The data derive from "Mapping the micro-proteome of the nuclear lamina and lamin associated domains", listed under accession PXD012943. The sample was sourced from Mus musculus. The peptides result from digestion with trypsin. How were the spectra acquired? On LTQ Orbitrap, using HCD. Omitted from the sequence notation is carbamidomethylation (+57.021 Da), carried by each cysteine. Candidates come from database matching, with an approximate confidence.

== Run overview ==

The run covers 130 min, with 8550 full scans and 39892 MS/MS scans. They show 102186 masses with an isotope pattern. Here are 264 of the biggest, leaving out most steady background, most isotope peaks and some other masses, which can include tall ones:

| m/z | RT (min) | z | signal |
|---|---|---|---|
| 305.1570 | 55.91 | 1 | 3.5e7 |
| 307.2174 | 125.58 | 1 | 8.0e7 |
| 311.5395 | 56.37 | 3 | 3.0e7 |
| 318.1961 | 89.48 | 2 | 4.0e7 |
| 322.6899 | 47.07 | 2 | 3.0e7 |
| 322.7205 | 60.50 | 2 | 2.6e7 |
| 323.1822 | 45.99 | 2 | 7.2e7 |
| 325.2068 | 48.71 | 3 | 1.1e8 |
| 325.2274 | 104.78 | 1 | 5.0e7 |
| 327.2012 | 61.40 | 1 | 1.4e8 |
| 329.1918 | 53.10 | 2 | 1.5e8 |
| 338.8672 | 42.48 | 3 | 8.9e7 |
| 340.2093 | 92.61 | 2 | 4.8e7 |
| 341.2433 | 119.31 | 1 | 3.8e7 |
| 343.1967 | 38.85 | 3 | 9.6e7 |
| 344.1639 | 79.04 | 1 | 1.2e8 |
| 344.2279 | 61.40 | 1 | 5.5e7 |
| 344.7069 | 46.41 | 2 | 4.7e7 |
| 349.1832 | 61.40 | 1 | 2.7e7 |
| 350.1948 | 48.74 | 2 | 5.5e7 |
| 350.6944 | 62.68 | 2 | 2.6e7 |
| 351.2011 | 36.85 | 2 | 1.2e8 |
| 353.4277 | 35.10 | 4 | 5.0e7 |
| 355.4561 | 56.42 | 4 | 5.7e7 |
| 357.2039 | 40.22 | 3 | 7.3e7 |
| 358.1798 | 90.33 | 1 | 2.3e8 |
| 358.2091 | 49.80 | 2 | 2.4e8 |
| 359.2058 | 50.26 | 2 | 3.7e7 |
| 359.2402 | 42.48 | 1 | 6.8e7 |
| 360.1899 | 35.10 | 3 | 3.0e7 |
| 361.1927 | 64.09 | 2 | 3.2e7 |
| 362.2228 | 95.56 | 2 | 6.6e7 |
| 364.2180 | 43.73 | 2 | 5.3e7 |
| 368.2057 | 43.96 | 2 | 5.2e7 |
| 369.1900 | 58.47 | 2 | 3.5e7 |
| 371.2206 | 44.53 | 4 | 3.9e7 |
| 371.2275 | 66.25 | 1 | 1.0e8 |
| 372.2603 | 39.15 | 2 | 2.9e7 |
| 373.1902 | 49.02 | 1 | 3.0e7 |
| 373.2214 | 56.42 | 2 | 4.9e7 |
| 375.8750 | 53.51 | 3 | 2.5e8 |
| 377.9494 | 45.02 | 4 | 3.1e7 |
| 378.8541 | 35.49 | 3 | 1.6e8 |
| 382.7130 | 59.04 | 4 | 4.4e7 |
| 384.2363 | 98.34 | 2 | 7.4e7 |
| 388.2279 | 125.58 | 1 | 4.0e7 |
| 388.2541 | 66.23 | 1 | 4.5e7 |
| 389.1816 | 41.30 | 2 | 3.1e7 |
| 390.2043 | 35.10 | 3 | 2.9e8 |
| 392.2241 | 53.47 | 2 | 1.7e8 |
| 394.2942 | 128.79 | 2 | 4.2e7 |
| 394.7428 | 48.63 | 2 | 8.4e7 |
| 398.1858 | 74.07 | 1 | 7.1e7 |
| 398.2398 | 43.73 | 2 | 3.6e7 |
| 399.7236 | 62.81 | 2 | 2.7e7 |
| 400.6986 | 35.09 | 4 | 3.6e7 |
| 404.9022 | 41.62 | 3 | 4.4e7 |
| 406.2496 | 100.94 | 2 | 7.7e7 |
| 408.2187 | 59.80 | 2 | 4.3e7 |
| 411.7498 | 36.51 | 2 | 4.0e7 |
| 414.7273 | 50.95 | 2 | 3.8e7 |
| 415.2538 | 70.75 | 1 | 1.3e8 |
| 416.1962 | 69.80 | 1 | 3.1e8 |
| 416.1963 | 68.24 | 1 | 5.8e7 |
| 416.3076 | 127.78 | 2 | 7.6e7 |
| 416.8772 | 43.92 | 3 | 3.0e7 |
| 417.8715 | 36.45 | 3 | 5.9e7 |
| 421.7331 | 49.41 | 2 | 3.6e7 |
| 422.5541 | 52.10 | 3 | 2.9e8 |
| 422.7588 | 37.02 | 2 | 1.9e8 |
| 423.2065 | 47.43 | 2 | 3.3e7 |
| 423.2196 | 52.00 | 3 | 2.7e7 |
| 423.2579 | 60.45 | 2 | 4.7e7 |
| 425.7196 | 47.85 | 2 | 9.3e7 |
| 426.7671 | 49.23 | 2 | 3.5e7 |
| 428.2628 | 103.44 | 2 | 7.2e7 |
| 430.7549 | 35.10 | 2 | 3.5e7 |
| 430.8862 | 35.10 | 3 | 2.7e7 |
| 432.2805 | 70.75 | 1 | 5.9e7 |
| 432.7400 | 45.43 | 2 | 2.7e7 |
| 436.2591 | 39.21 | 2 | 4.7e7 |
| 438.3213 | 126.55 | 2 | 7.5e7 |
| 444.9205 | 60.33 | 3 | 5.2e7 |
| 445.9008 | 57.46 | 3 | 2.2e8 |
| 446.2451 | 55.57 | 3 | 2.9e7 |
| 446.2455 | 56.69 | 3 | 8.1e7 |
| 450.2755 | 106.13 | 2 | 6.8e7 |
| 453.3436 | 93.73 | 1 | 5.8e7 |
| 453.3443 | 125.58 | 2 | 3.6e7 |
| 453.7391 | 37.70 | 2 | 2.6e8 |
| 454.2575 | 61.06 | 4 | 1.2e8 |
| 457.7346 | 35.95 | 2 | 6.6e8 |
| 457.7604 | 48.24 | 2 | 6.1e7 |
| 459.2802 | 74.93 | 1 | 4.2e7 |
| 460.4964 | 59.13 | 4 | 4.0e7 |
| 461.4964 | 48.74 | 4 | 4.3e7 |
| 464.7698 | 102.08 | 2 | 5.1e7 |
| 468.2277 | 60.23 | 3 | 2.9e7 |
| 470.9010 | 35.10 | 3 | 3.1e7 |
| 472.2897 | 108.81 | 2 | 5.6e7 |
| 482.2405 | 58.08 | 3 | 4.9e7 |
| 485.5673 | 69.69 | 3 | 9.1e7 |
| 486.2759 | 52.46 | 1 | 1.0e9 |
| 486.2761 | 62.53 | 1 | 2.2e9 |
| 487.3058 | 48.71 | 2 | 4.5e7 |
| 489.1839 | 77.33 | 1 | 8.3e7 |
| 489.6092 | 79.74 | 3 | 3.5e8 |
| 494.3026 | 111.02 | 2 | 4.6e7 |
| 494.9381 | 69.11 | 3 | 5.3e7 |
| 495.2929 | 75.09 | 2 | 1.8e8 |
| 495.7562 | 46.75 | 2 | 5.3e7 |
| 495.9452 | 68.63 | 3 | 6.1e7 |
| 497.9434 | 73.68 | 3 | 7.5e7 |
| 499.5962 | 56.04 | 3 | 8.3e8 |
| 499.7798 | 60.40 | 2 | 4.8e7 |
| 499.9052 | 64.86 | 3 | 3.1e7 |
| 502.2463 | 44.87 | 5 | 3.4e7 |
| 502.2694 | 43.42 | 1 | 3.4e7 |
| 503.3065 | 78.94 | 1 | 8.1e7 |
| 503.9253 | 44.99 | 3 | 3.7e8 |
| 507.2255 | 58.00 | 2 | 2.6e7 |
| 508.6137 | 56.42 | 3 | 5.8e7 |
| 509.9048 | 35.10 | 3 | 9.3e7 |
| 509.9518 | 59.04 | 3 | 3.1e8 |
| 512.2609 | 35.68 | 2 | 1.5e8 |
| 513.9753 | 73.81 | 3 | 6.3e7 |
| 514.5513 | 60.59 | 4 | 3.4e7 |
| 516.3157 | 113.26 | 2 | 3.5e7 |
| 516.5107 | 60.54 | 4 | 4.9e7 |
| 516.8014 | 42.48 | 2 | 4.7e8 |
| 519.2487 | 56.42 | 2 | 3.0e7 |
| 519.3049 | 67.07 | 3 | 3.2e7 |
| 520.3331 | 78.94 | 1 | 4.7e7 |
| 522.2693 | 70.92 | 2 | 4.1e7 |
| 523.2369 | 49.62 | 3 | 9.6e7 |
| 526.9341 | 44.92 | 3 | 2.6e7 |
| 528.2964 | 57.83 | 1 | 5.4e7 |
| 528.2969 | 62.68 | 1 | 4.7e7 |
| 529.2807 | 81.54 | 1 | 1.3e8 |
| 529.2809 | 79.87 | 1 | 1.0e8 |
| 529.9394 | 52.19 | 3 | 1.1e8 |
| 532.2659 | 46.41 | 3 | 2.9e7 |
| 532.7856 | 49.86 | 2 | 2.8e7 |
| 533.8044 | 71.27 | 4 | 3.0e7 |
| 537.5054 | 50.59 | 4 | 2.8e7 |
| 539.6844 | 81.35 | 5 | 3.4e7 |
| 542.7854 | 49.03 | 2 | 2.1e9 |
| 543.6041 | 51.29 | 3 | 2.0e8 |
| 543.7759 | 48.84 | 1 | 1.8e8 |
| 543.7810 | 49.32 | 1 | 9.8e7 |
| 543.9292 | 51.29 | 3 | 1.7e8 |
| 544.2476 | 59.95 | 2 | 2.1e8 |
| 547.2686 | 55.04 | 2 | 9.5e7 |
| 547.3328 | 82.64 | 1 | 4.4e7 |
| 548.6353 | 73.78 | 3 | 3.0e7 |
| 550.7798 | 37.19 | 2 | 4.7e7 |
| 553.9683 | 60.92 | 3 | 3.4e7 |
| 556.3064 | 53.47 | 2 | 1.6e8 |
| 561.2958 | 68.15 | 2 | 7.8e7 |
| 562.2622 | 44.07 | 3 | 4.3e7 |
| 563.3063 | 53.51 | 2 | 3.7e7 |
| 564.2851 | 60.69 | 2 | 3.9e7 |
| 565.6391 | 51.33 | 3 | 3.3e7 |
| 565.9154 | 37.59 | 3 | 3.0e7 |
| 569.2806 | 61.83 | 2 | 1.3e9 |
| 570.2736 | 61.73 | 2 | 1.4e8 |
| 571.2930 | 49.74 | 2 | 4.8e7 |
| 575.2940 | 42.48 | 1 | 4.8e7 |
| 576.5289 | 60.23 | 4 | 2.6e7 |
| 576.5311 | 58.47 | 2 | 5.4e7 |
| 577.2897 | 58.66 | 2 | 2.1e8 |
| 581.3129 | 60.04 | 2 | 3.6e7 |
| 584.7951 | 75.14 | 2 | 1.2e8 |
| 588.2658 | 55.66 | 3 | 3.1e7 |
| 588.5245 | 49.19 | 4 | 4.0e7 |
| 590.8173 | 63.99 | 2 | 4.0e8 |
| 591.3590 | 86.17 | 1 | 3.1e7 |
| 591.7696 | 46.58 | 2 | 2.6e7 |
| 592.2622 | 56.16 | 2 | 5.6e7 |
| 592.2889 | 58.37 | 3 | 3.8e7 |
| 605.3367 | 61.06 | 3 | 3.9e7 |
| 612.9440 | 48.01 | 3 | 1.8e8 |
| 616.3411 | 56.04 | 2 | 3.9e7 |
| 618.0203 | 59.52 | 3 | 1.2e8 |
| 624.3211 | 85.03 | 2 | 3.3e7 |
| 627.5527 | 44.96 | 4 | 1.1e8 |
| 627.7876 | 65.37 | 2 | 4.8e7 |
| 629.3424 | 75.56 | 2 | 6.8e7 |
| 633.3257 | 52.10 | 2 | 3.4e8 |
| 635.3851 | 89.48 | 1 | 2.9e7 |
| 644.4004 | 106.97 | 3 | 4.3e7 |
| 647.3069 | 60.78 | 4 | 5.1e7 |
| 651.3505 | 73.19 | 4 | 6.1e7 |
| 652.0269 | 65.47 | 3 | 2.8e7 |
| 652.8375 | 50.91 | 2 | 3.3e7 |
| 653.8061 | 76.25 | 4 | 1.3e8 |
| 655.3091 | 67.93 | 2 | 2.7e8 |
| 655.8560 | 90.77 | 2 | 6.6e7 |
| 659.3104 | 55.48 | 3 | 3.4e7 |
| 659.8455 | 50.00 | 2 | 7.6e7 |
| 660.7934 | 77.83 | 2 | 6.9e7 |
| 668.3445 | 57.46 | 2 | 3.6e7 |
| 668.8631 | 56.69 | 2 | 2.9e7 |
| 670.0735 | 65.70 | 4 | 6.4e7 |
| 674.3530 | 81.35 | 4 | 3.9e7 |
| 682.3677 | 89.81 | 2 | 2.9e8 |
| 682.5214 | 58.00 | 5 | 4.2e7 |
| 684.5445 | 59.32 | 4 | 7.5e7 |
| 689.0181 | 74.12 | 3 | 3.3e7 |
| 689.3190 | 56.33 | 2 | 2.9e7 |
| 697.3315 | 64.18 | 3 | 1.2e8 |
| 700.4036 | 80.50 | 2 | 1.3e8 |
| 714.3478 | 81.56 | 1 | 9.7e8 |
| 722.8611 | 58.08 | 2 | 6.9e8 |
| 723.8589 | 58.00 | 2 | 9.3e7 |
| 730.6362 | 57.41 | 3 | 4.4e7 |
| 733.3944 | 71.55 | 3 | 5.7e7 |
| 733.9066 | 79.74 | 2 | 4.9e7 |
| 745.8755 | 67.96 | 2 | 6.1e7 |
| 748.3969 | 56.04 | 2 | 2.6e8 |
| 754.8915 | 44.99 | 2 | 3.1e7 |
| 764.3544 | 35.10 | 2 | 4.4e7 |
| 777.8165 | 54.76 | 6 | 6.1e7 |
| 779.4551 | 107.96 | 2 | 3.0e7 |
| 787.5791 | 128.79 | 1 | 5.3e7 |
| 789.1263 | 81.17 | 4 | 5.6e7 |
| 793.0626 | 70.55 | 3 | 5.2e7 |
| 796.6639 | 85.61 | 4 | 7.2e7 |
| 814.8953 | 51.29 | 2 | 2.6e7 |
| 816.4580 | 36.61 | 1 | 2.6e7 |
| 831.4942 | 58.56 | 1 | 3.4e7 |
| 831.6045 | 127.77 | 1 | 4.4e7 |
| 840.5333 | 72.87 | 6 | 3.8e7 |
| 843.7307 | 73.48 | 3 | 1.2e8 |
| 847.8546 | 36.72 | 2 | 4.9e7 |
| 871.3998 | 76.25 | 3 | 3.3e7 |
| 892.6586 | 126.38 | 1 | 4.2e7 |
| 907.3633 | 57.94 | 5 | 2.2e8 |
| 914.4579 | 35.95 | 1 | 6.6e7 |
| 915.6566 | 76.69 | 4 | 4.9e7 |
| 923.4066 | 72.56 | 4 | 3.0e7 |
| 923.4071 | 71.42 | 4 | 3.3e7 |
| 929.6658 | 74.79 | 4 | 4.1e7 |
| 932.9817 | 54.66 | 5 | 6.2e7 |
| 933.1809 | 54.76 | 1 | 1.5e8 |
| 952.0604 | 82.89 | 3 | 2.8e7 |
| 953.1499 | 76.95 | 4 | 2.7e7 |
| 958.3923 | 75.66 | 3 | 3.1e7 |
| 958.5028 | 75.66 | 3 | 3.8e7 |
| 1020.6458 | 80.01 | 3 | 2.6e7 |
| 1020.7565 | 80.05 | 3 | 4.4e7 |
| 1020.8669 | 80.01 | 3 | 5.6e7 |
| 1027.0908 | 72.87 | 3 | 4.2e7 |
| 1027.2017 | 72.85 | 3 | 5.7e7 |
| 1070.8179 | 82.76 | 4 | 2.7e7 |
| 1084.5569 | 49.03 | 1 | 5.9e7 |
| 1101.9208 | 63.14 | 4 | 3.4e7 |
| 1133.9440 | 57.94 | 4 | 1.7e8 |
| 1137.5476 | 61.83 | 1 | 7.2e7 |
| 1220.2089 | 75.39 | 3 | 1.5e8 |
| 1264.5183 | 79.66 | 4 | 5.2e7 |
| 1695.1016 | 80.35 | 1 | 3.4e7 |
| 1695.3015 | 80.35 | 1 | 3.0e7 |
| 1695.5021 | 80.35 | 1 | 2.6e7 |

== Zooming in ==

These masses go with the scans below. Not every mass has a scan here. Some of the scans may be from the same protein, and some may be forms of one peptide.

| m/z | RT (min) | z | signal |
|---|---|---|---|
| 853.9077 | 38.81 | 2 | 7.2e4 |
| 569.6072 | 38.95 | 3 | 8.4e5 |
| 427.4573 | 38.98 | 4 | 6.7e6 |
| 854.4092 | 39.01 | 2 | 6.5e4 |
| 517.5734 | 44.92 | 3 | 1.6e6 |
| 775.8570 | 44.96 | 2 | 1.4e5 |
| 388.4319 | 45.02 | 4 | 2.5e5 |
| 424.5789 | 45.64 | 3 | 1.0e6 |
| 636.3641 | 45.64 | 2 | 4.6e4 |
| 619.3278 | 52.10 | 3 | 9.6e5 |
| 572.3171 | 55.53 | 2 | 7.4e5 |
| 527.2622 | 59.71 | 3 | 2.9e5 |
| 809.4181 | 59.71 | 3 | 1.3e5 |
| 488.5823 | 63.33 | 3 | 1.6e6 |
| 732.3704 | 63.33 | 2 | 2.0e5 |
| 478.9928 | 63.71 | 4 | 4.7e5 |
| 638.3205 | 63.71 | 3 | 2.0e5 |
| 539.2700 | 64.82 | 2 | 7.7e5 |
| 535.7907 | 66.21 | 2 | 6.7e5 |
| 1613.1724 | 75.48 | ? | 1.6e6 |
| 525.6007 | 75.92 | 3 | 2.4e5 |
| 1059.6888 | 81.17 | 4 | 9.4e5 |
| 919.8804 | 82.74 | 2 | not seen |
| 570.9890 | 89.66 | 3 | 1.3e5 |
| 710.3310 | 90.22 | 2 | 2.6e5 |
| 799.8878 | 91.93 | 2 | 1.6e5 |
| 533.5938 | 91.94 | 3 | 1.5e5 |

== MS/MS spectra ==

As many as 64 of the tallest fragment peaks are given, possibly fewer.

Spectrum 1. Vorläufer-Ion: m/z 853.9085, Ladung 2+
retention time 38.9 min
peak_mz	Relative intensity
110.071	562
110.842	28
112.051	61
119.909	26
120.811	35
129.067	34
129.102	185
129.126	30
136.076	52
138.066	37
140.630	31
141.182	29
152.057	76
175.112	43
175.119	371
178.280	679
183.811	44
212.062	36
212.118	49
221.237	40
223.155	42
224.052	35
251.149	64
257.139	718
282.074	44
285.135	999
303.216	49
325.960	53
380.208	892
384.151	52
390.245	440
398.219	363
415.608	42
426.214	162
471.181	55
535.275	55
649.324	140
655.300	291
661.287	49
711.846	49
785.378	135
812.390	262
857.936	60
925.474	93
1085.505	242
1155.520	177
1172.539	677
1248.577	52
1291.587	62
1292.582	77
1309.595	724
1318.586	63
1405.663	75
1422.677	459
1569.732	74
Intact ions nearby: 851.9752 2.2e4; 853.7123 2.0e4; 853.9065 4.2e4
Candidate sequences: {"HFIHSCLYGSDSKR": "99%"}
Peak identities: 110.071 = imm(H), 136.076 = imm(Y), 175.119 = y1, 223.155 = int(IH-CO), 251.149 = int(IH), 257.139 = a2, 285.135 = b2, 303.216 = y2, 380.208 = b3-H2O, 390.245 = y3, 398.219 = b3, 535.275 = b4, 649.324 = y6, 655.300 = y11^2, 711.846 = y12^2, 785.378 = y13^2, 812.390 = y7, 925.474 = y8, 1085.505 = y9, 1155.520 = y10-NH3, 1172.539 = y10, 1291.587 = y11-H2O, 1292.582 = y11-H2O 13C, 1309.595 = y11, 1405.663 = y12-NH3, 1422.677 = y12

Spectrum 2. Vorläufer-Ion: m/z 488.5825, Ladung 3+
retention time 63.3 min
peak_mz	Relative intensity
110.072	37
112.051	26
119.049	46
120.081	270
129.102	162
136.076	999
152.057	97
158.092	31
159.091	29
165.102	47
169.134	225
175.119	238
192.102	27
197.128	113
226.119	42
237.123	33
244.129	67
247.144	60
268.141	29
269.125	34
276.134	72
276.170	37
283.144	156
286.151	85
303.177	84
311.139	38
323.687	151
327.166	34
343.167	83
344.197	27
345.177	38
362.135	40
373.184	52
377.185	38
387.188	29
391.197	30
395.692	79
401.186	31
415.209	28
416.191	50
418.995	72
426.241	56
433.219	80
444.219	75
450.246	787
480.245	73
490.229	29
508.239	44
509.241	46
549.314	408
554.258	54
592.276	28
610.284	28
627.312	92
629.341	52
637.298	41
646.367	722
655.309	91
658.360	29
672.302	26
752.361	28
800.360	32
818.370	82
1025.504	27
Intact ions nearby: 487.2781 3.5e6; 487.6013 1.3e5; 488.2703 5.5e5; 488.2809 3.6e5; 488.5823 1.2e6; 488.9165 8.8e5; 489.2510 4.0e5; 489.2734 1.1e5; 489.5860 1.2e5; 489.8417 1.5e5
Candidate sequences: {"YFKDTYPVFQR": "99%"}
Peak identities: 120.081 = imm(F), 136.076 = imm(Y), 158.092 = y1-NH3, 169.134 = int(PV-CO), 175.119 = y1, 197.128 = int(PV), 244.129 = int(KD), 247.144 = int(VF), 276.134 = int(FQ), 276.170 = int(FK), 283.144 = a2, 286.151 = y2-NH3, 303.177 = y2, 311.139 = b2, 323.687 = y5^2, 327.166 = int(KDT-H2O), 344.197 = int(PVF), 345.177 = int(KDT), 391.197 = int(FKD), 433.219 = y3-NH3, 450.246 = y3, 508.239 = int(KDTY), 549.314 = y4, 554.258 = b4, 627.312 = a5, 629.341 = y5-NH3, 637.298 = b5-H2O, 646.367 = y5, 655.309 = b5, 800.360 = b6-H2O, 818.370 = b6, 1025.504 = y8

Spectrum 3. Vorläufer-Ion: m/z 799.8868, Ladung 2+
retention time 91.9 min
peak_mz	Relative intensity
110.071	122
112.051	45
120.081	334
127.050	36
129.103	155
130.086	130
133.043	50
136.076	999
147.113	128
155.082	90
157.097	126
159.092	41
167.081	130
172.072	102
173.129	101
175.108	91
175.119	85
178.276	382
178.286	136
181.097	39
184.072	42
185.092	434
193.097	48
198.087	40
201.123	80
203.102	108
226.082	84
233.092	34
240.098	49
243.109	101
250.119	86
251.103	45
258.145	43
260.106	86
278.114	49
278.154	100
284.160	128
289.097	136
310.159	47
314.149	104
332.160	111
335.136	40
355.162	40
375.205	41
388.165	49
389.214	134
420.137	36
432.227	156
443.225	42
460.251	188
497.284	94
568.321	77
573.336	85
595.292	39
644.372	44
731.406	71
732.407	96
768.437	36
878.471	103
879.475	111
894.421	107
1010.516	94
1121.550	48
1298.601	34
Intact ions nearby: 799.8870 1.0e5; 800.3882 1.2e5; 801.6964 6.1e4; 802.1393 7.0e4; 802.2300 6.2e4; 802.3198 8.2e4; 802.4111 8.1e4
Candidate sequences: {"TTVCQMFSALANQK": "99%"}
Peak identities: 120.081 = imm(F), 129.103 = y1-H2O, 130.086 = y1-NH3, 133.043 = imm(C(cam)), 147.113 = y1, 175.108 = a2, 185.092 = b2-H2O, 203.102 = b2, 258.145 = y2-NH3, 284.160 = b3-H2O, 388.165 = int(VCQ), 389.214 = y3, 420.137 = int(CQM), 443.225 = y4-NH3, 460.251 = y4, 573.336 = y5, 644.372 = y6, 731.406 = y7, 878.471 = y8, 879.475 = y8 13C

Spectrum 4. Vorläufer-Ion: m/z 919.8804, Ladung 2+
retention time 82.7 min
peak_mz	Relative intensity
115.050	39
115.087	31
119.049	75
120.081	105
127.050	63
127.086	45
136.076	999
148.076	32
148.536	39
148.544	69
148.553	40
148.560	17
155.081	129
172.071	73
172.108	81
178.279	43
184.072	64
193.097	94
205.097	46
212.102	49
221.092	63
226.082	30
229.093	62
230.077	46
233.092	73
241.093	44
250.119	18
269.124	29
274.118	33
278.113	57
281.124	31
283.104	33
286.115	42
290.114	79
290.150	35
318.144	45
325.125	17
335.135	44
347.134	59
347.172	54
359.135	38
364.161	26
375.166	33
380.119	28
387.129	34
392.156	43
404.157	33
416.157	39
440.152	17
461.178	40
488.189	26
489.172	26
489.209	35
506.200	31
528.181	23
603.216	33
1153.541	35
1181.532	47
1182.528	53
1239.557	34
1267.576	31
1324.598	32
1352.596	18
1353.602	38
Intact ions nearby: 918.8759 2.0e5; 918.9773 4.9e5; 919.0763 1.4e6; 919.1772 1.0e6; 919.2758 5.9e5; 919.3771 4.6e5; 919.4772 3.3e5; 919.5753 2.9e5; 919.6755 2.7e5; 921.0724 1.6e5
Candidate sequences: not identified

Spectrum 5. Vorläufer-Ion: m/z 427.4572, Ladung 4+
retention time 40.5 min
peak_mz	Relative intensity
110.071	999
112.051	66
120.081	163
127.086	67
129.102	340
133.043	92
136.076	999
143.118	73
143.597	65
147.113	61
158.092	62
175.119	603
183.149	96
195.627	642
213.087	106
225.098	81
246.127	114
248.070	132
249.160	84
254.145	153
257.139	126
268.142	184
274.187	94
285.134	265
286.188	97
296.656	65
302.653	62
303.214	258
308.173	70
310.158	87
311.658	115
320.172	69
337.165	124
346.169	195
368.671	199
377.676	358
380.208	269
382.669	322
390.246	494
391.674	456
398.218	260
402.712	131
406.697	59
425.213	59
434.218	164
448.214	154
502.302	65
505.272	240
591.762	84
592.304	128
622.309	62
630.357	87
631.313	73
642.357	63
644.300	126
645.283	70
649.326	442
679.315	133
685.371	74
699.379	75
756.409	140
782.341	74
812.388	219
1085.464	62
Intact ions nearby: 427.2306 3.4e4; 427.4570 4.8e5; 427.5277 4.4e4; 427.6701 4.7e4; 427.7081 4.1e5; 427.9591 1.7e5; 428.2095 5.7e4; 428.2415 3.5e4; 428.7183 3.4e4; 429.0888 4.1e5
The same neutral mass as scan 1, in a different charge state, but 2 min later. Recurring here: that scan's b2, b3, y1, y2, y3, y6 and y7.
Candidate sequences: {"HFIHSCLYGSDSKR": "99%"}
Peak identities: 110.071 = imm(H), 120.081 = imm(F), 133.043 = imm(C(cam)), 136.076 = imm(Y), 143.597 = y2-NH3^2, 158.092 = y1-NH3, 175.119 = y1, 195.627 = y3^2, 225.098 = int(HS), 248.070 = int(SC), 257.139 = a2, 268.142 = b4^2, 285.134 = b2, 286.188 = y2-NH3, 296.656 = y5^2, 302.653 = b5-H2O^2, 303.214 = y2, 311.658 = b5^2, 380.208 = b3-H2O, 382.669 = b6-H2O^2, 390.246 = y3, 391.674 = b6^2, 398.218 = b3, 406.697 = y7^2, 448.214 = b7^2, 505.272 = y4, 592.304 = y5, 622.309 = b5, 631.313 = y6-H2O, 649.326 = y6, 782.341 = b6, 812.388 = y7

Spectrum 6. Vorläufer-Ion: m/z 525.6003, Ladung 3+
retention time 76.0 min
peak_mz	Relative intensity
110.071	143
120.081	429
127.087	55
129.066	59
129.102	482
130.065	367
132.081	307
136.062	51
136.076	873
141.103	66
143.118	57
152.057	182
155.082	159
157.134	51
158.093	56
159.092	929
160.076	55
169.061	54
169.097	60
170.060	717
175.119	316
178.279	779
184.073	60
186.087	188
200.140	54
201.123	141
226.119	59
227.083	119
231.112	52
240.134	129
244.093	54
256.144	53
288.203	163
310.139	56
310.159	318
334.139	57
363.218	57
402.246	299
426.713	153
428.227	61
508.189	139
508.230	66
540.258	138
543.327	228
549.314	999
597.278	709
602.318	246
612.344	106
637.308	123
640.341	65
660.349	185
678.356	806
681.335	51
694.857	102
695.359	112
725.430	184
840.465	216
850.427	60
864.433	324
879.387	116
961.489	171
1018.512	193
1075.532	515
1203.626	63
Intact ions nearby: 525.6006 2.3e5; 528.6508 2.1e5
Candidate sequences: {"WGQKGGPWEFNLR": "99%"}
Peak identities: 120.081 = imm(F), 127.087 = int(GP-CO), 155.082 = int(GP), 158.093 = y1-NH3, 159.092 = imm(W), 175.119 = y1, 186.087 = int(GQ), 288.203 = y2, 402.246 = y3, 540.258 = b5-NH3, 549.314 = y4, 597.278 = b6-NH3, 602.318 = y10^2, 660.349 = y5-H2O, 678.356 = y5, 694.857 = y12^2, 695.359 = y12^2 13C, 864.433 = y6, 961.489 = y7, 1018.512 = y8, 1075.532 = y9, 1203.626 = y10

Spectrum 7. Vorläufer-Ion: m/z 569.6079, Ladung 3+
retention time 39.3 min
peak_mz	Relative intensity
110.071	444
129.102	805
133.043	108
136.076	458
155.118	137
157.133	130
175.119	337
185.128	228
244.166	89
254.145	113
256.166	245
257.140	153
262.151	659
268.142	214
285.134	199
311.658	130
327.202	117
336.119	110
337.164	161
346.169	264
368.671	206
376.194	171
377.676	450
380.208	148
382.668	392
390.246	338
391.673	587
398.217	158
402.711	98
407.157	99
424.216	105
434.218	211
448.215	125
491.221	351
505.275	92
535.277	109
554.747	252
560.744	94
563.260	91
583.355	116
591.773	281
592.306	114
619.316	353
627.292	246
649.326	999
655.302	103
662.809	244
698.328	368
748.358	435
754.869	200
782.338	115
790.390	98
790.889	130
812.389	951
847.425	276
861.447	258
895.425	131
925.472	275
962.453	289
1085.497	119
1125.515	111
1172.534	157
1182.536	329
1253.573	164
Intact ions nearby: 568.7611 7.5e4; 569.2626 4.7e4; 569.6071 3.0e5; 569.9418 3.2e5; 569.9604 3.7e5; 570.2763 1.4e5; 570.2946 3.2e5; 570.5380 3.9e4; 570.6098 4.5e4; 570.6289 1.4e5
The same neutral mass as scan 1, in a different charge state and at about the same time. Shared peaks include that scan's y1, y3, y6, y7, y8, y9, y10 and y11^2.
Candidate sequences: {"HFIHSCLYGSDSKR": "99%"}
Peak identities: 110.071 = imm(H), 133.043 = imm(C(cam)), 136.076 = imm(Y), 175.119 = y1, 257.140 = a2, 268.142 = b4^2, 285.134 = b2, 311.658 = b5^2, 380.208 = b3-H2O, 382.668 = b6-H2O^2, 390.246 = y3, 391.673 = b6^2, 398.217 = b3, 448.215 = b7^2, 505.275 = y4, 535.277 = b4, 592.306 = y5, 649.326 = y6, 655.302 = y11^2, 782.338 = b6, 812.389 = y7, 895.425 = b7, 925.472 = y8, 1085.497 = y9, 1172.534 = y10

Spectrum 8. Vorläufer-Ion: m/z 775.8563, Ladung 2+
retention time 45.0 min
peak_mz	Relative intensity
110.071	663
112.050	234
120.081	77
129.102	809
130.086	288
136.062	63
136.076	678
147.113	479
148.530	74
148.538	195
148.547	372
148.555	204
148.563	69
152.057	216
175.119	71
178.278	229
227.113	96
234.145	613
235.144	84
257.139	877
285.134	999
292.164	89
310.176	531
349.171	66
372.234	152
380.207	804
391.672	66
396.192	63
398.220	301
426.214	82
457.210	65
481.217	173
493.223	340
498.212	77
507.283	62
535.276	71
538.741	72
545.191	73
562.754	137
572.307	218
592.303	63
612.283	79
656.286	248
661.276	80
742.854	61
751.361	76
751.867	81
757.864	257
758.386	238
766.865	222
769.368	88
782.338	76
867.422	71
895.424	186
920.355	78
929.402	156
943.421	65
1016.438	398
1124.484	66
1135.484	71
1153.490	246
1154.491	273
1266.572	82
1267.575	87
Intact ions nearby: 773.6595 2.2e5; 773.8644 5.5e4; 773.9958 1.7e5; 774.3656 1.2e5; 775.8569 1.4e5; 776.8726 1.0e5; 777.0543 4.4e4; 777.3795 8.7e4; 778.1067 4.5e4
Compared with scan 5, the neutral mass is about 156.10 Da lighter. The peaks in common include scan 5's b2, b3, b6 and b6^2. Shifted by that mass: that scan's y2 to 147.113 (y1 here), y3 to 234.145 (y2 here), y4 to 349.171 (y3 here), y6 to 493.223 (y5 here), y7 to 656.286 (y6 here).
Candidate sequences: {"HFIHSCLYGSDSK": "99%"}
Peak identities: 110.071 = imm(H), 120.081 = imm(F), 129.102 = y1-H2O, 130.086 = y1-NH3, 136.076 = imm(Y), 147.113 = y1, 234.145 = y2, 257.139 = a2, 285.134 = b2, 349.171 = y3, 380.207 = b3-H2O, 391.672 = b6^2, 398.220 = b3, 493.223 = y5, 498.212 = int(IHSC), 507.283 = a4, 535.276 = b4, 656.286 = y6, 751.361 = y7-H2O, 769.368 = y7, 782.338 = b6, 867.422 = a7, 895.424 = b7, 929.402 = y8, 1016.438 = y9, 1135.484 = y10-H2O, 1153.490 = y10, 1154.491 = y10 13C, 1266.572 = y11, 1267.575 = y11 13C

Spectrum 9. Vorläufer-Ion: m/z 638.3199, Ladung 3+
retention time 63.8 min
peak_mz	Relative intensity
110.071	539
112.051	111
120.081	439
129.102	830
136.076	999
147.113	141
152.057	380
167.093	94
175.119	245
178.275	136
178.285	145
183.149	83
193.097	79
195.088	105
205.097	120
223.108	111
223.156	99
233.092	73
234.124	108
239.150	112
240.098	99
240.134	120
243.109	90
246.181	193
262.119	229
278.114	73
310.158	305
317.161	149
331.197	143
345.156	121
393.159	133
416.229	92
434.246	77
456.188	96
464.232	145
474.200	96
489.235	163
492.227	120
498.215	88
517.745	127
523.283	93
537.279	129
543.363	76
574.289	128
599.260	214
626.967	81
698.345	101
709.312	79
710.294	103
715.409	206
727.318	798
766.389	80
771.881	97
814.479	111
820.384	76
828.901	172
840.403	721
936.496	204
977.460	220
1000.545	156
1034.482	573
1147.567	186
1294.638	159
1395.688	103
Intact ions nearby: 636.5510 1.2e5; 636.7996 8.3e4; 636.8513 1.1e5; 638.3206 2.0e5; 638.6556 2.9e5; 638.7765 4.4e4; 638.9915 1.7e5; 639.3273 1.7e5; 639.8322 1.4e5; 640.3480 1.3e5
Candidate sequences: {"KQNFTFLGHIQTCYR": "99%"}
Peak identities: 110.071 = imm(H), 120.081 = b2-H2O^2, 136.076 = imm(Y), 167.093 = int(GH-CO), 175.119 = y1, 195.088 = int(GH), 234.124 = int(NF-CO), 239.150 = b2-H2O, 240.134 = b2-NH3, 243.109 = int(QN), 262.119 = int(NF), 489.235 = y7^2, 498.215 = y3, 517.745 = y8^2, 537.279 = b9^2, 574.289 = y9^2, 599.260 = y4, 698.345 = y11^2, 709.312 = y5-H2O, 710.294 = y5-NH3, 727.318 = y5, 766.389 = b6, 771.881 = y12^2, 820.384 = y13-NH3^2, 828.901 = y13^2, 840.403 = y6, 936.496 = b8, 977.460 = y7, 1034.482 = y8, 1147.567 = y9, 1294.638 = y10, 1395.688 = y11

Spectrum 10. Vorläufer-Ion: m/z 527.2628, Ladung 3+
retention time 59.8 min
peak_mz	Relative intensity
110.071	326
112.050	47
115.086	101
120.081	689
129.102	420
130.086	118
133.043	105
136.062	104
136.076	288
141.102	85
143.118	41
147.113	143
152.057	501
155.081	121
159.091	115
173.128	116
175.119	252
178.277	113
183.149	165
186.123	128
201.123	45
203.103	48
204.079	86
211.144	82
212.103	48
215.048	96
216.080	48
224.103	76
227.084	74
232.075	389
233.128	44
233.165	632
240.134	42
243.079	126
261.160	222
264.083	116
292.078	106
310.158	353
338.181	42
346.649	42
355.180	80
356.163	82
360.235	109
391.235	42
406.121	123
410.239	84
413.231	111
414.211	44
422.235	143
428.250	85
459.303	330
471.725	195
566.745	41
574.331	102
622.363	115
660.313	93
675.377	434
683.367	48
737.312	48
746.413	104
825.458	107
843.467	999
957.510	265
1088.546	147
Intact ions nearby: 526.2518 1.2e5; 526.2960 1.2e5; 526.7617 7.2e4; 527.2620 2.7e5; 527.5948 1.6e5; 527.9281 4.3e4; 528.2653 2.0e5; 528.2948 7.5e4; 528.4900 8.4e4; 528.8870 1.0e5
Candidate sequences: {"LFACMNPATDVGKR": "99%"}
Peak identities: 120.081 = imm(F), 133.043 = imm(C(cam)), 175.119 = y1, 186.123 = int(GK), 204.079 = int(AC-CO), 212.103 = int(NP), 232.075 = int(AC), 233.165 = a2, 261.160 = b2, 264.083 = int(CM-CO), 292.078 = int(CM), 360.235 = y3, 406.121 = int(CMN), 413.231 = y8-H2O^2, 422.235 = y8^2, 459.303 = y4, 574.331 = y5, 660.313 = y12^2, 675.377 = y6, 737.312 = b6, 746.413 = y7, 825.458 = y8-H2O, 843.467 = y8, 957.510 = y9, 1088.546 = y10

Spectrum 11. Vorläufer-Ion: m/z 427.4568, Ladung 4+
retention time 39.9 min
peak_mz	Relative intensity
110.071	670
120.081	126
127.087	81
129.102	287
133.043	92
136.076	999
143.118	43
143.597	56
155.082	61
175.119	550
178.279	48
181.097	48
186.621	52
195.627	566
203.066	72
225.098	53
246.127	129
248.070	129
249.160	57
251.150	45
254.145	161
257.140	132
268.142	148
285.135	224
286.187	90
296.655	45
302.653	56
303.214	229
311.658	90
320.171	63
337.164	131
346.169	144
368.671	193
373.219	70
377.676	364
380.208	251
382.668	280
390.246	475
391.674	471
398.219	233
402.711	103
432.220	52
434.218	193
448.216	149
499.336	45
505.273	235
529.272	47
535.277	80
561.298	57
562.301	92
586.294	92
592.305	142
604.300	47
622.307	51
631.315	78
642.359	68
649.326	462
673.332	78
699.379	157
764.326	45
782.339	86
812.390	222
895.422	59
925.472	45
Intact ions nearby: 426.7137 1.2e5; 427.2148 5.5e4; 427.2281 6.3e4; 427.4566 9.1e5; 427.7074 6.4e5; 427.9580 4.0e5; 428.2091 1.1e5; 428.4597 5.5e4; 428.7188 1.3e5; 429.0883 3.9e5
The same precursor as scan 5. The peaks in common include scan 5's y2, y3, y3^2, y4, y5, y5^2, y6 and y7.
Candidate sequences: {"HFIHSCLYGSDSKR": "99%"}
Peak identities: 110.071 = imm(H), 120.081 = imm(F), 133.043 = imm(C(cam)), 136.076 = imm(Y), 143.597 = y2-NH3^2, 175.119 = y1, 186.621 = y3-H2O^2, 195.627 = y3^2, 203.066 = int(SD), 225.098 = int(HS), 248.070 = int(SC), 251.150 = int(IH), 257.140 = a2, 268.142 = b4^2, 285.135 = b2, 286.187 = y2-NH3, 296.655 = y5^2, 302.653 = b5-H2O^2, 303.214 = y2, 311.658 = b5^2, 373.219 = y3-NH3, 380.208 = b3-H2O, 382.668 = b6-H2O^2, 390.246 = y3, 391.674 = b6^2, 398.219 = b3, 448.216 = b7^2, 505.273 = y4, 535.277 = b4, 592.305 = y5, 604.300 = b5-H2O, 622.307 = b5, 631.315 = y6-H2O, 649.326 = y6, 764.326 = b6-H2O, 782.339 = b6, 812.390 = y7, 895.422 = b7, 925.472 = y8

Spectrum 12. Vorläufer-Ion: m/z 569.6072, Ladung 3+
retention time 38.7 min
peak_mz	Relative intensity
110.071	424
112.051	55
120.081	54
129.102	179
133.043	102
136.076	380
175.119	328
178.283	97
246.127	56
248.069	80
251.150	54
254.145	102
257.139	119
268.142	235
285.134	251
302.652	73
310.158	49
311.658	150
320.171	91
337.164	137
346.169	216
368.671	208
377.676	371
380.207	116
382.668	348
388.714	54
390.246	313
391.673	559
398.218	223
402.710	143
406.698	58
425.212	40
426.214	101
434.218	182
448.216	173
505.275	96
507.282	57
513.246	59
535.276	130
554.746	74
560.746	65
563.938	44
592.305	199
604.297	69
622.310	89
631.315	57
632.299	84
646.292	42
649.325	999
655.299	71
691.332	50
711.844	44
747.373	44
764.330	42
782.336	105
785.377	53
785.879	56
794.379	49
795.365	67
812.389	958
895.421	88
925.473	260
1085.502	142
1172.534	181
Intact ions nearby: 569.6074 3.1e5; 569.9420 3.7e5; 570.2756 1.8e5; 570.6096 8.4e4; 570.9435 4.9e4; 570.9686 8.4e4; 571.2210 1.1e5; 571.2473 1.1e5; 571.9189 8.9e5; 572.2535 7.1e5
Same neutral mass as scan 5, at another charge, but 2 min earlier. The peaks in common include that scan's b7^2, y1, y3, y4, y5, y6, y7 and y7^2.
Candidate sequences: {"HFIHSCLYGSDSKR": "99%"}
Peak identities: 110.071 = imm(H), 120.081 = imm(F), 133.043 = imm(C(cam)), 136.076 = imm(Y), 175.119 = y1, 248.069 = int(SC), 251.150 = int(IH), 257.139 = a2, 268.142 = b4^2, 285.134 = b2, 302.652 = b5-H2O^2, 311.658 = b5^2, 380.207 = b3-H2O, 382.668 = b6-H2O^2, 390.246 = y3, 391.673 = b6^2, 398.218 = b3, 406.698 = y7^2, 448.216 = b7^2, 505.275 = y4, 507.282 = a4, 535.276 = b4, 592.305 = y5, 604.297 = b5-H2O, 622.310 = b5, 631.315 = y6-H2O, 632.299 = y6-NH3, 646.292 = y11-H2O^2, 649.325 = y6, 655.299 = y11^2, 711.844 = y12^2, 764.330 = b6-H2O, 782.336 = b6, 785.377 = y13^2, 785.879 = y13^2 13C, 794.379 = y7-H2O, 795.365 = y7-NH3, 812.389 = y7, 895.421 = b7, 925.473 = y8, 1085.502 = y9, 1172.534 = y10

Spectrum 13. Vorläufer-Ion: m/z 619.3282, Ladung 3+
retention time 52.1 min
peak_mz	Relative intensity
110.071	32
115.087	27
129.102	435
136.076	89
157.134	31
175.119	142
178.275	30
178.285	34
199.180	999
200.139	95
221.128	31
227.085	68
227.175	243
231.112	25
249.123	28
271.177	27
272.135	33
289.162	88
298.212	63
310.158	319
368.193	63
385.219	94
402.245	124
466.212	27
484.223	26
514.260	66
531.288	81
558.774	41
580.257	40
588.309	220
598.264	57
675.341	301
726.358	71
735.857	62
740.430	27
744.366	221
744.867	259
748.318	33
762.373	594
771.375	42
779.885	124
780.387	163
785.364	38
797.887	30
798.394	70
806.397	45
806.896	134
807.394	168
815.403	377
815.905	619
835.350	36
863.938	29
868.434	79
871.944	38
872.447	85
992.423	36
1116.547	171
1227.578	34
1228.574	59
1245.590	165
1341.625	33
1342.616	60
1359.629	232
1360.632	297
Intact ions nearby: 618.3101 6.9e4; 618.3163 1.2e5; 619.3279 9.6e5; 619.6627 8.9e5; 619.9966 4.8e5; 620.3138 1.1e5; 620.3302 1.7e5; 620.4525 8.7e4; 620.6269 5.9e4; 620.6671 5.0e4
Candidate sequences: {"LIAAKNEK(+226.08)SSGELNR": "90%"}
Peak identities: 175.119 = y1, 199.180 = a2, 200.139 = int(AK), 227.175 = b2, 271.177 = int(AAK), 272.135 = y2-NH3, 289.162 = y2, 298.212 = b3, 385.219 = y3-NH3, 402.245 = y3, 466.212 = int(EK(+226.08)-H2O), 484.223 = int(EK(+226.08)), 514.260 = y4-NH3, 531.288 = y4, 558.774 = y8^2, 580.257 = int(NEK(+226.08)-H2O), 588.309 = y5, 598.264 = int(NEK(+226.08)), 675.341 = y6, 726.358 = int(KNEK(+226.08)), 735.857 = y11-NH3^2, 740.430 = b7, 744.366 = y11^2, 744.867 = y11^2 13C, 762.373 = y7, 771.375 = y12-NH3^2, 779.885 = y12^2, 780.387 = y12^2 13C, 806.397 = y13-H2O^2, 806.896 = y13-NH3^2, 807.394 = y13-NH3^2 13C, 815.403 = y13^2, 815.905 = y13^2 13C, 871.944 = y14^2, 1116.547 = y8, 1227.578 = y9-H2O, 1245.590 = y9, 1341.625 = y10-H2O, 1342.616 = y10-NH3, 1359.629 = y10, 1360.632 = y10 13C

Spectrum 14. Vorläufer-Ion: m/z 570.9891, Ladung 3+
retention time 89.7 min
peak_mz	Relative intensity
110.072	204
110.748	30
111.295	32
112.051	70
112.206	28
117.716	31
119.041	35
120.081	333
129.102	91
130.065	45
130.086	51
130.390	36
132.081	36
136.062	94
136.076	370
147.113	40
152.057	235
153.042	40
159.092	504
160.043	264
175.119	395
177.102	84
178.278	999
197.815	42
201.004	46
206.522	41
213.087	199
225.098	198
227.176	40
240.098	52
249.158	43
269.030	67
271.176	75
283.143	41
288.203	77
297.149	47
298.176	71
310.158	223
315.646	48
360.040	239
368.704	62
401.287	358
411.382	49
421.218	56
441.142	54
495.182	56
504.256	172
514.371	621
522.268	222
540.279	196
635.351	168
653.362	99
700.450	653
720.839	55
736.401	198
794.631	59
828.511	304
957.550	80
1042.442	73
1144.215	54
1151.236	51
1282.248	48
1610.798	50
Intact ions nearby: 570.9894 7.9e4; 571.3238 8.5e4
Candidate sequences: {"HSLTTLTEQWIILR": "99%"}
Peak identities: 110.072 = imm(H), 159.092 = imm(W), 175.119 = y1, 225.098 = b2, 227.176 = int(II), 271.176 = y2-NH3, 288.203 = y2, 368.704 = b7-H2O^2, 401.287 = y3, 421.218 = b4-H2O, 514.371 = y4, 522.268 = b5-H2O, 540.279 = b5, 635.351 = b6-H2O, 653.362 = b6, 700.450 = y5, 736.401 = b7-H2O, 828.511 = y6, 957.550 = y7

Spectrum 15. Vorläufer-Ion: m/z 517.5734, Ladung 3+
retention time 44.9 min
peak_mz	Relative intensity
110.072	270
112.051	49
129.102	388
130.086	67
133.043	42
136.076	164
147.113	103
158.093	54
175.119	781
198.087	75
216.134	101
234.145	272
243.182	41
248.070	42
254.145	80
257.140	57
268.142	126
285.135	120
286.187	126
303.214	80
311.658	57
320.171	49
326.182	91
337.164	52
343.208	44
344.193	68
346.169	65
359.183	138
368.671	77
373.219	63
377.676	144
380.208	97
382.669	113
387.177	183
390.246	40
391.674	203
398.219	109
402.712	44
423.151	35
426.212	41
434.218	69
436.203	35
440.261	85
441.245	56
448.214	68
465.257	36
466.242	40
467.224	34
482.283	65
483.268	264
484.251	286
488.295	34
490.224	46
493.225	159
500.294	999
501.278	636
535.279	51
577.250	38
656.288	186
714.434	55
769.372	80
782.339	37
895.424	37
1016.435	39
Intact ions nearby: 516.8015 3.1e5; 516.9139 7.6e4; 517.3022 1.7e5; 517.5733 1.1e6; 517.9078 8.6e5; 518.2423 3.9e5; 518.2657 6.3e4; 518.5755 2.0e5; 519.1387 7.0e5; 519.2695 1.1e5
Same neutral mass as scan 8, in a different charge state and at about the same time. Recurring here: scan 8's b6^2, b7, y1, y2, y5, y6, y7 and y9.
Candidate sequences: {"HFIHSCLYGSDSK": "99%"}
Peak identities: 110.072 = imm(H), 129.102 = y1-H2O, 130.086 = y1-NH3, 133.043 = imm(C(cam)), 136.076 = imm(Y), 147.113 = y1, 216.134 = y2-H2O, 234.145 = y2, 257.140 = a2, 268.142 = b4^2, 285.135 = b2, 311.658 = b5^2, 380.208 = b3-H2O, 382.669 = b6-H2O^2, 391.674 = b6^2, 398.219 = b3, 423.151 = int(YGSD), 436.203 = y4, 448.214 = b7^2, 493.225 = y5, 535.279 = b4, 577.250 = y10^2, 656.288 = y6, 769.372 = y7, 782.339 = b6, 895.424 = b7, 1016.435 = y9

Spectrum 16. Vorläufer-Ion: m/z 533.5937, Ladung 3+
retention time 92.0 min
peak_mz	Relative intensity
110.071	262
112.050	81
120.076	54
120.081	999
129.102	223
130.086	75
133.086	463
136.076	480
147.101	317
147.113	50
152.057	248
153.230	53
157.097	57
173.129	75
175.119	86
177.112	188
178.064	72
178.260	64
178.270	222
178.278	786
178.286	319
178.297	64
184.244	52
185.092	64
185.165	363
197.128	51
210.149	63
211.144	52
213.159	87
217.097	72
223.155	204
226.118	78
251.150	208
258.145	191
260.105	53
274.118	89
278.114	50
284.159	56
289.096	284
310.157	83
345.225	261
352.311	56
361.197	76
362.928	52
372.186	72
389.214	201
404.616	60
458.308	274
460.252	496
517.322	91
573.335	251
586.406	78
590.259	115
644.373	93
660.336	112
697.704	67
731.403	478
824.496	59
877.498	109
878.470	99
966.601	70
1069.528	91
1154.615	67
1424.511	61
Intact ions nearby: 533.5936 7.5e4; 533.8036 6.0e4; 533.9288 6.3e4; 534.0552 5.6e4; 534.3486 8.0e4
Same neutral mass as scan 3, in a different charge state and at about the same time. Shared peaks include that scan's y1, y3, y4, y5, y6, y7 and y8.
Candidate sequences: {"TTVCQMFSALANQK": "99%"}
Peak identities: 120.081 = imm(F), 129.102 = y1-H2O, 130.086 = y1-NH3, 147.113 = y1, 185.092 = b2-H2O, 258.145 = y2-NH3, 284.159 = b3-H2O, 372.186 = y3-NH3, 389.214 = y3, 460.252 = y4, 573.335 = y5, 590.259 = b5, 644.373 = y6, 731.403 = y7, 878.470 = y8

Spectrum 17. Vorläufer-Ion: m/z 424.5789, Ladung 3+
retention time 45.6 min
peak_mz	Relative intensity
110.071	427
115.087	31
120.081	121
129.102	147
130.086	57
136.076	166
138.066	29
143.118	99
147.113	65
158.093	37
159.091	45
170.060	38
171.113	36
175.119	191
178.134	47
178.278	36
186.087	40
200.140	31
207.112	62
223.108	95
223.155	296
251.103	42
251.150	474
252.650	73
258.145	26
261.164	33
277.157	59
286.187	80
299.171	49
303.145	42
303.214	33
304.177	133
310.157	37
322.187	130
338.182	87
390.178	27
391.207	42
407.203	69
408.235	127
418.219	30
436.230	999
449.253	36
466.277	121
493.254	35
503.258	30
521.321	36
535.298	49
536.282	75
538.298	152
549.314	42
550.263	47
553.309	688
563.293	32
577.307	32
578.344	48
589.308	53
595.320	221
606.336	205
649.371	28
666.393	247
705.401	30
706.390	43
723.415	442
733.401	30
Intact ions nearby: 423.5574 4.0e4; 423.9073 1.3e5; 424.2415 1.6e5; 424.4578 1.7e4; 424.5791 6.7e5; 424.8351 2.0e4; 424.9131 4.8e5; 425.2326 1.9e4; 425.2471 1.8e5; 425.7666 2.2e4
Candidate sequences: {"HLANIGLSYRK": "99%"}
Peak identities: 110.071 = imm(H), 129.102 = y1-H2O, 130.086 = y1-NH3, 136.076 = imm(Y), 143.118 = int(IG-CO), 147.113 = y1, 158.093 = int(AN-CO), 171.113 = int(IG), 186.087 = int(AN), 223.108 = int(SY-CO), 223.155 = a2, 251.103 = int(SY), 251.150 = b2, 258.145 = int(GLS), 277.157 = y4^2, 286.187 = y2-NH3, 299.171 = int(LAN), 303.214 = y2, 304.177 = b3-H2O, 322.187 = b3, 407.203 = int(SYR), 408.235 = a4, 418.219 = b4-H2O, 436.230 = b4, 449.253 = y3-NH3, 466.277 = y3, 521.321 = a5, 535.298 = y4-H2O, 536.282 = y4-NH3, 549.314 = b5, 553.309 = y4, 578.344 = a6, 589.308 = b6-NH3, 606.336 = b6, 649.371 = y5-NH3, 666.393 = y5, 705.401 = y6-H2O, 706.390 = y6-NH3, 723.415 = y6

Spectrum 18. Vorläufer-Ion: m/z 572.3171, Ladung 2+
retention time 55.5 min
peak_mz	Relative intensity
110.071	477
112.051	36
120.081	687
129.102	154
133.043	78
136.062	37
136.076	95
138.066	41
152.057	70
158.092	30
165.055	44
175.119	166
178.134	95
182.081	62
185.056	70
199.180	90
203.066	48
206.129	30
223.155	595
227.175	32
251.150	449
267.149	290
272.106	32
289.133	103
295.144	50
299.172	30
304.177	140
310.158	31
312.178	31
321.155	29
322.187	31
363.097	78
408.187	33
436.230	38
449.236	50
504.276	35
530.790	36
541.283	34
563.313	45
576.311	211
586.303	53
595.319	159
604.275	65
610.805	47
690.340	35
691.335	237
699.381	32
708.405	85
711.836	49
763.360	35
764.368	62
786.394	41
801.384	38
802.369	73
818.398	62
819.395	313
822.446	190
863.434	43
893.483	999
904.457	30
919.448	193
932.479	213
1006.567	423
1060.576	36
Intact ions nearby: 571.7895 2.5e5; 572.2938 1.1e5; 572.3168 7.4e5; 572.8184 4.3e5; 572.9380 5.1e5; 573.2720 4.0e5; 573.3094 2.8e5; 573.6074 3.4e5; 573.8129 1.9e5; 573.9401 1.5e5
Relative to scan 17, the neutral mass is about 128.10 Da lighter. The peaks in common include scan 17's b2, b3 and b4. Shifted by that mass: scan 17's y2 to 175.119 (y1 here), y6 to 595.319 (y5 here).
Candidate sequences: {"HLANIGLSYR": "99%"}
Peak identities: 110.071 = imm(H), 136.076 = imm(Y), 158.092 = y1-NH3, 175.119 = y1, 223.155 = a2, 251.150 = b2, 299.172 = int(LAN), 304.177 = b3-H2O, 321.155 = y2-NH3, 322.187 = b3, 408.187 = y3-NH3, 436.230 = b4, 563.313 = p-H2O^2, 595.319 = y5, 708.405 = y6, 822.446 = y7, 893.483 = y8, 1006.567 = y9

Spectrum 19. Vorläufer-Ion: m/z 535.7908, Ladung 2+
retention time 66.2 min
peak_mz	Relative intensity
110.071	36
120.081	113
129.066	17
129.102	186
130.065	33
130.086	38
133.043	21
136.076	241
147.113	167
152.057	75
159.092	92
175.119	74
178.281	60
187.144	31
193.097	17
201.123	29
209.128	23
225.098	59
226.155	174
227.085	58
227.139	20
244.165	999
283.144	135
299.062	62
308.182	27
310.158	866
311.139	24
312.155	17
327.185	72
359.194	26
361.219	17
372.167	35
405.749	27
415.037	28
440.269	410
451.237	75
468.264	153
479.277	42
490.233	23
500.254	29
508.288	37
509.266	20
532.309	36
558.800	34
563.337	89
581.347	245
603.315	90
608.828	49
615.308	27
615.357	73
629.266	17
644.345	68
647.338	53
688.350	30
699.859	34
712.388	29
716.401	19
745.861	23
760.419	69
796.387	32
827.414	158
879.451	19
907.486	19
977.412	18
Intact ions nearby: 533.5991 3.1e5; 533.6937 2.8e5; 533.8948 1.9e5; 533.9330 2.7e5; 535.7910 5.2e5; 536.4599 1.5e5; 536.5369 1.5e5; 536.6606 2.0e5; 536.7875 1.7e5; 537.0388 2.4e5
Candidate sequences: unidentified

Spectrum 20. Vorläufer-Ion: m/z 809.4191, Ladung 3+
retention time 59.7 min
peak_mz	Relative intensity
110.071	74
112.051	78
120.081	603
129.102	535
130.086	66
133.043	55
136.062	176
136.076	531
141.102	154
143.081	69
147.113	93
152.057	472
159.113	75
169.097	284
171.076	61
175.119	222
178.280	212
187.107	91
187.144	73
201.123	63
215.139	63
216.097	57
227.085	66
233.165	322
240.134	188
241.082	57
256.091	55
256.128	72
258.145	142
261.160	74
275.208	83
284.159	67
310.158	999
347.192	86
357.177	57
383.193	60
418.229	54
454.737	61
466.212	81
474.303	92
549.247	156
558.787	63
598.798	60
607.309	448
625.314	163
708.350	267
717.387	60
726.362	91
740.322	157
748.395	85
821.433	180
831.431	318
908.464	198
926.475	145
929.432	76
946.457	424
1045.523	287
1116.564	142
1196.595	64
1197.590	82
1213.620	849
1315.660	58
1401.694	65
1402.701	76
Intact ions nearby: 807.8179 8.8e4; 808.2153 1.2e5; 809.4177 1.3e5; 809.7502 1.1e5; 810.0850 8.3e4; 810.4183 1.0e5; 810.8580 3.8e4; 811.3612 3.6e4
Candidate sequences: {"AAQK(+226.08)TLSVSTPAVDNNEAQKK": "85%"}
Peak identities: 129.102 = y1-H2O, 130.086 = y1-NH3, 143.081 = b2, 147.113 = y1, 275.208 = y2, 357.177 = int(STPA), 383.193 = int(PAVD), 454.737 = b7-H2O^2, 474.303 = y4, 558.787 = y10^2, 598.798 = b10-NH3^2, 607.309 = b10^2, 625.314 = b4, 708.350 = b5-H2O, 717.387 = y6, 726.362 = b5, 821.433 = b6-H2O, 831.431 = y7, 908.464 = b7-H2O, 926.475 = b7, 929.432 = y8-NH3, 946.457 = y8, 1045.523 = y9, 1116.564 = y10, 1196.595 = b10-NH3, 1197.590 = b10-NH3 13C, 1213.620 = b10, 1401.694 = y13, 1402.701 = y13 13C

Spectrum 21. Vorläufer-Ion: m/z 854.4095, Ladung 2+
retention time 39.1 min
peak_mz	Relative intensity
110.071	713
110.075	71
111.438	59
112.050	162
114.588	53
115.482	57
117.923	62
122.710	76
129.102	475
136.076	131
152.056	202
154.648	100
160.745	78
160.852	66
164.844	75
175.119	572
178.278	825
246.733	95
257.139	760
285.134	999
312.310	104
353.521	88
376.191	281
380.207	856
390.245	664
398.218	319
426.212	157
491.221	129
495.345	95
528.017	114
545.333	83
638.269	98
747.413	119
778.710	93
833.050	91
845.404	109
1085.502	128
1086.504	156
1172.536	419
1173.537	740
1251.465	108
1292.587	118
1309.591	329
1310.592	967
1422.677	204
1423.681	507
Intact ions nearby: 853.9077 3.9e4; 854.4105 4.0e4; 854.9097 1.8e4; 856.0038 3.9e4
Candidate sequences: {"HFIHSCLYGSDSKR with an M+1 precursor": "90%"}
Peak identities: 110.071 = imm(H), 136.076 = imm(Y), 175.119 = y1, 257.139 = a2, 285.134 = b2, 380.207 = b3-H2O, 390.245 = y3, 398.218 = b3, 1085.502 = y9, 1086.504 = y9 13C, 1172.536 = y10, 1173.537 = y10 13C, 1309.591 = y11, 1310.592 = y11 13C, 1422.677 = y12, 1423.681 = y12 13C

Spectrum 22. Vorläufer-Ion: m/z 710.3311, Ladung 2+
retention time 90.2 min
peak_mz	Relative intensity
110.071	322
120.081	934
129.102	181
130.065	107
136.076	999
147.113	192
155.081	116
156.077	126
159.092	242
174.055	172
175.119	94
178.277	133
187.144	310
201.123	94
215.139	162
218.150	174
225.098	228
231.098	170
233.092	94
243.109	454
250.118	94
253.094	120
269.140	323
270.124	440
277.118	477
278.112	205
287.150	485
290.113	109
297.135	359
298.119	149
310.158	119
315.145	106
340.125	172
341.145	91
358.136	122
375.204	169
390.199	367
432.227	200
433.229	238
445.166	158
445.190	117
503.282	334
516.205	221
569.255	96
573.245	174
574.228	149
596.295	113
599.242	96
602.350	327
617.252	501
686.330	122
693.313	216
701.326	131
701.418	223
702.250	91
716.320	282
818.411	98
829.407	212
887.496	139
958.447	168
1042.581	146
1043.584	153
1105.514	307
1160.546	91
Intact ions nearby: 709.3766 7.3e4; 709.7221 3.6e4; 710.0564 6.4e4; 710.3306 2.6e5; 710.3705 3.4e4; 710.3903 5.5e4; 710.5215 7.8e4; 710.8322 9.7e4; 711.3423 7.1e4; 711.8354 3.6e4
Candidate sequences: {"QWFELVTASDHS": "99%"}
Peak identities: 110.071 = imm(H), 120.081 = imm(F), 159.092 = imm(W), 201.123 = int(VT), 225.098 = y2-H2O, 243.109 = y2, 253.094 = int(DH), 277.118 = int(FE), 287.150 = a2, 297.135 = b2-H2O, 298.119 = b2-NH3, 315.145 = b2, 340.125 = y3-H2O, 358.136 = y3, 390.199 = int(FEL), 445.166 = y4, 445.190 = b3-NH3, 516.205 = y5, 573.245 = b4-H2O, 574.228 = b4-NH3, 599.242 = y6-H2O, 617.252 = y6, 686.330 = b5-H2O, 701.326 = p-H2O^2, 716.320 = y7, 829.407 = y8, 958.447 = y9, 1105.514 = y10

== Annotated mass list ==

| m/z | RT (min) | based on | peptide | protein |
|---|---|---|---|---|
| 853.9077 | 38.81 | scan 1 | HFIHSCLYGSDSKR | Nol7 |
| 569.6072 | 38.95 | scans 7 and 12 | HFIHSCLYGSDSKR | Nol7 |
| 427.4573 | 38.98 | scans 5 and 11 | HFIHSCLYGSDSKR | Nol7 |
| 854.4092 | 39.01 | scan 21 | HFIHSCLYGSDSKR with an M+1 precursor | Nol7 |
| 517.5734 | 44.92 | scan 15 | HFIHSCLYGSDSK | Nol7 |
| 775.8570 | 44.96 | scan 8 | HFIHSCLYGSDSK | Nol7 |
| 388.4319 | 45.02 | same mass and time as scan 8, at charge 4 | HFIHSCLYGSDSK | Nol7 |
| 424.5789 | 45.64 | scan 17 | HLANIGLSYRK | Mdn1 |
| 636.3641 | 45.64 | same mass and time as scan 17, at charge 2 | HLANIGLSYRK | Mdn1 |
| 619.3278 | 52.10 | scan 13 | LIAAKNEK(+226.08)SSGELNR | Mdn1 |
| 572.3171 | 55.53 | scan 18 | HLANIGLSYR | Mdn1 |
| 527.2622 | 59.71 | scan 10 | LFACMNPATDVGKR | Mdn1 |
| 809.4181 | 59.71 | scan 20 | AAQK(+226.08)TLSVSTPAVDNNEAQKK | Rbm26 |
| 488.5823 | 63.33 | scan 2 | YFKDTYPVFQR | Mdn1 |
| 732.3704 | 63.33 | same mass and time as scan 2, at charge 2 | YFKDTYPVFQR | Mdn1 |
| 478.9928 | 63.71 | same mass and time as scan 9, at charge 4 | KQNFTFLGHIQTCYR | Mdn1 |
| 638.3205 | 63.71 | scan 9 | KQNFTFLGHIQTCYR | Mdn1 |
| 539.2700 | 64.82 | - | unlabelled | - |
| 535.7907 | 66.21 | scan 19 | unlabelled | - |
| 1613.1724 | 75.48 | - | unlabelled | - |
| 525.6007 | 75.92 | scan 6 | WGQKGGPWEFNLR | Mdn1 |
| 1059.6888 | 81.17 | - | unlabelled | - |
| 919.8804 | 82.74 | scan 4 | unlabelled | - |
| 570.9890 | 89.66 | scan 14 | HSLTTLTEQWIILR | Mdn1 |
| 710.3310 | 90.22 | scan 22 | QWFELVTASDHS | Mdn1 |
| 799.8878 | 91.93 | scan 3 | TTVCQMFSALANQK | Mdn1 |
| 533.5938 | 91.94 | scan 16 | TTVCQMFSALANQK | Mdn1 |

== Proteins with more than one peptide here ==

- Scans 1, 5, 7, 8, 11, 12, 15 and 21: 2 peptides of U3 small nucleolar RNA-associated protein NOL7 (Nol7, Q9D7Z3). These scans cover residues 187-200 of its 254 residues.
- Scans 2, 3, 6, 9, 10, 13, 14, 16, 17, 18 and 22: 10 peptides of Midasin (Mdn1, A2ANY6). These scans cover residues 15-29, 115-125, 740-754, 875-888, 1393-1406, 1932-1944, 4124-4134, 4232-4245 and 5578-5589 of its 5589 residues.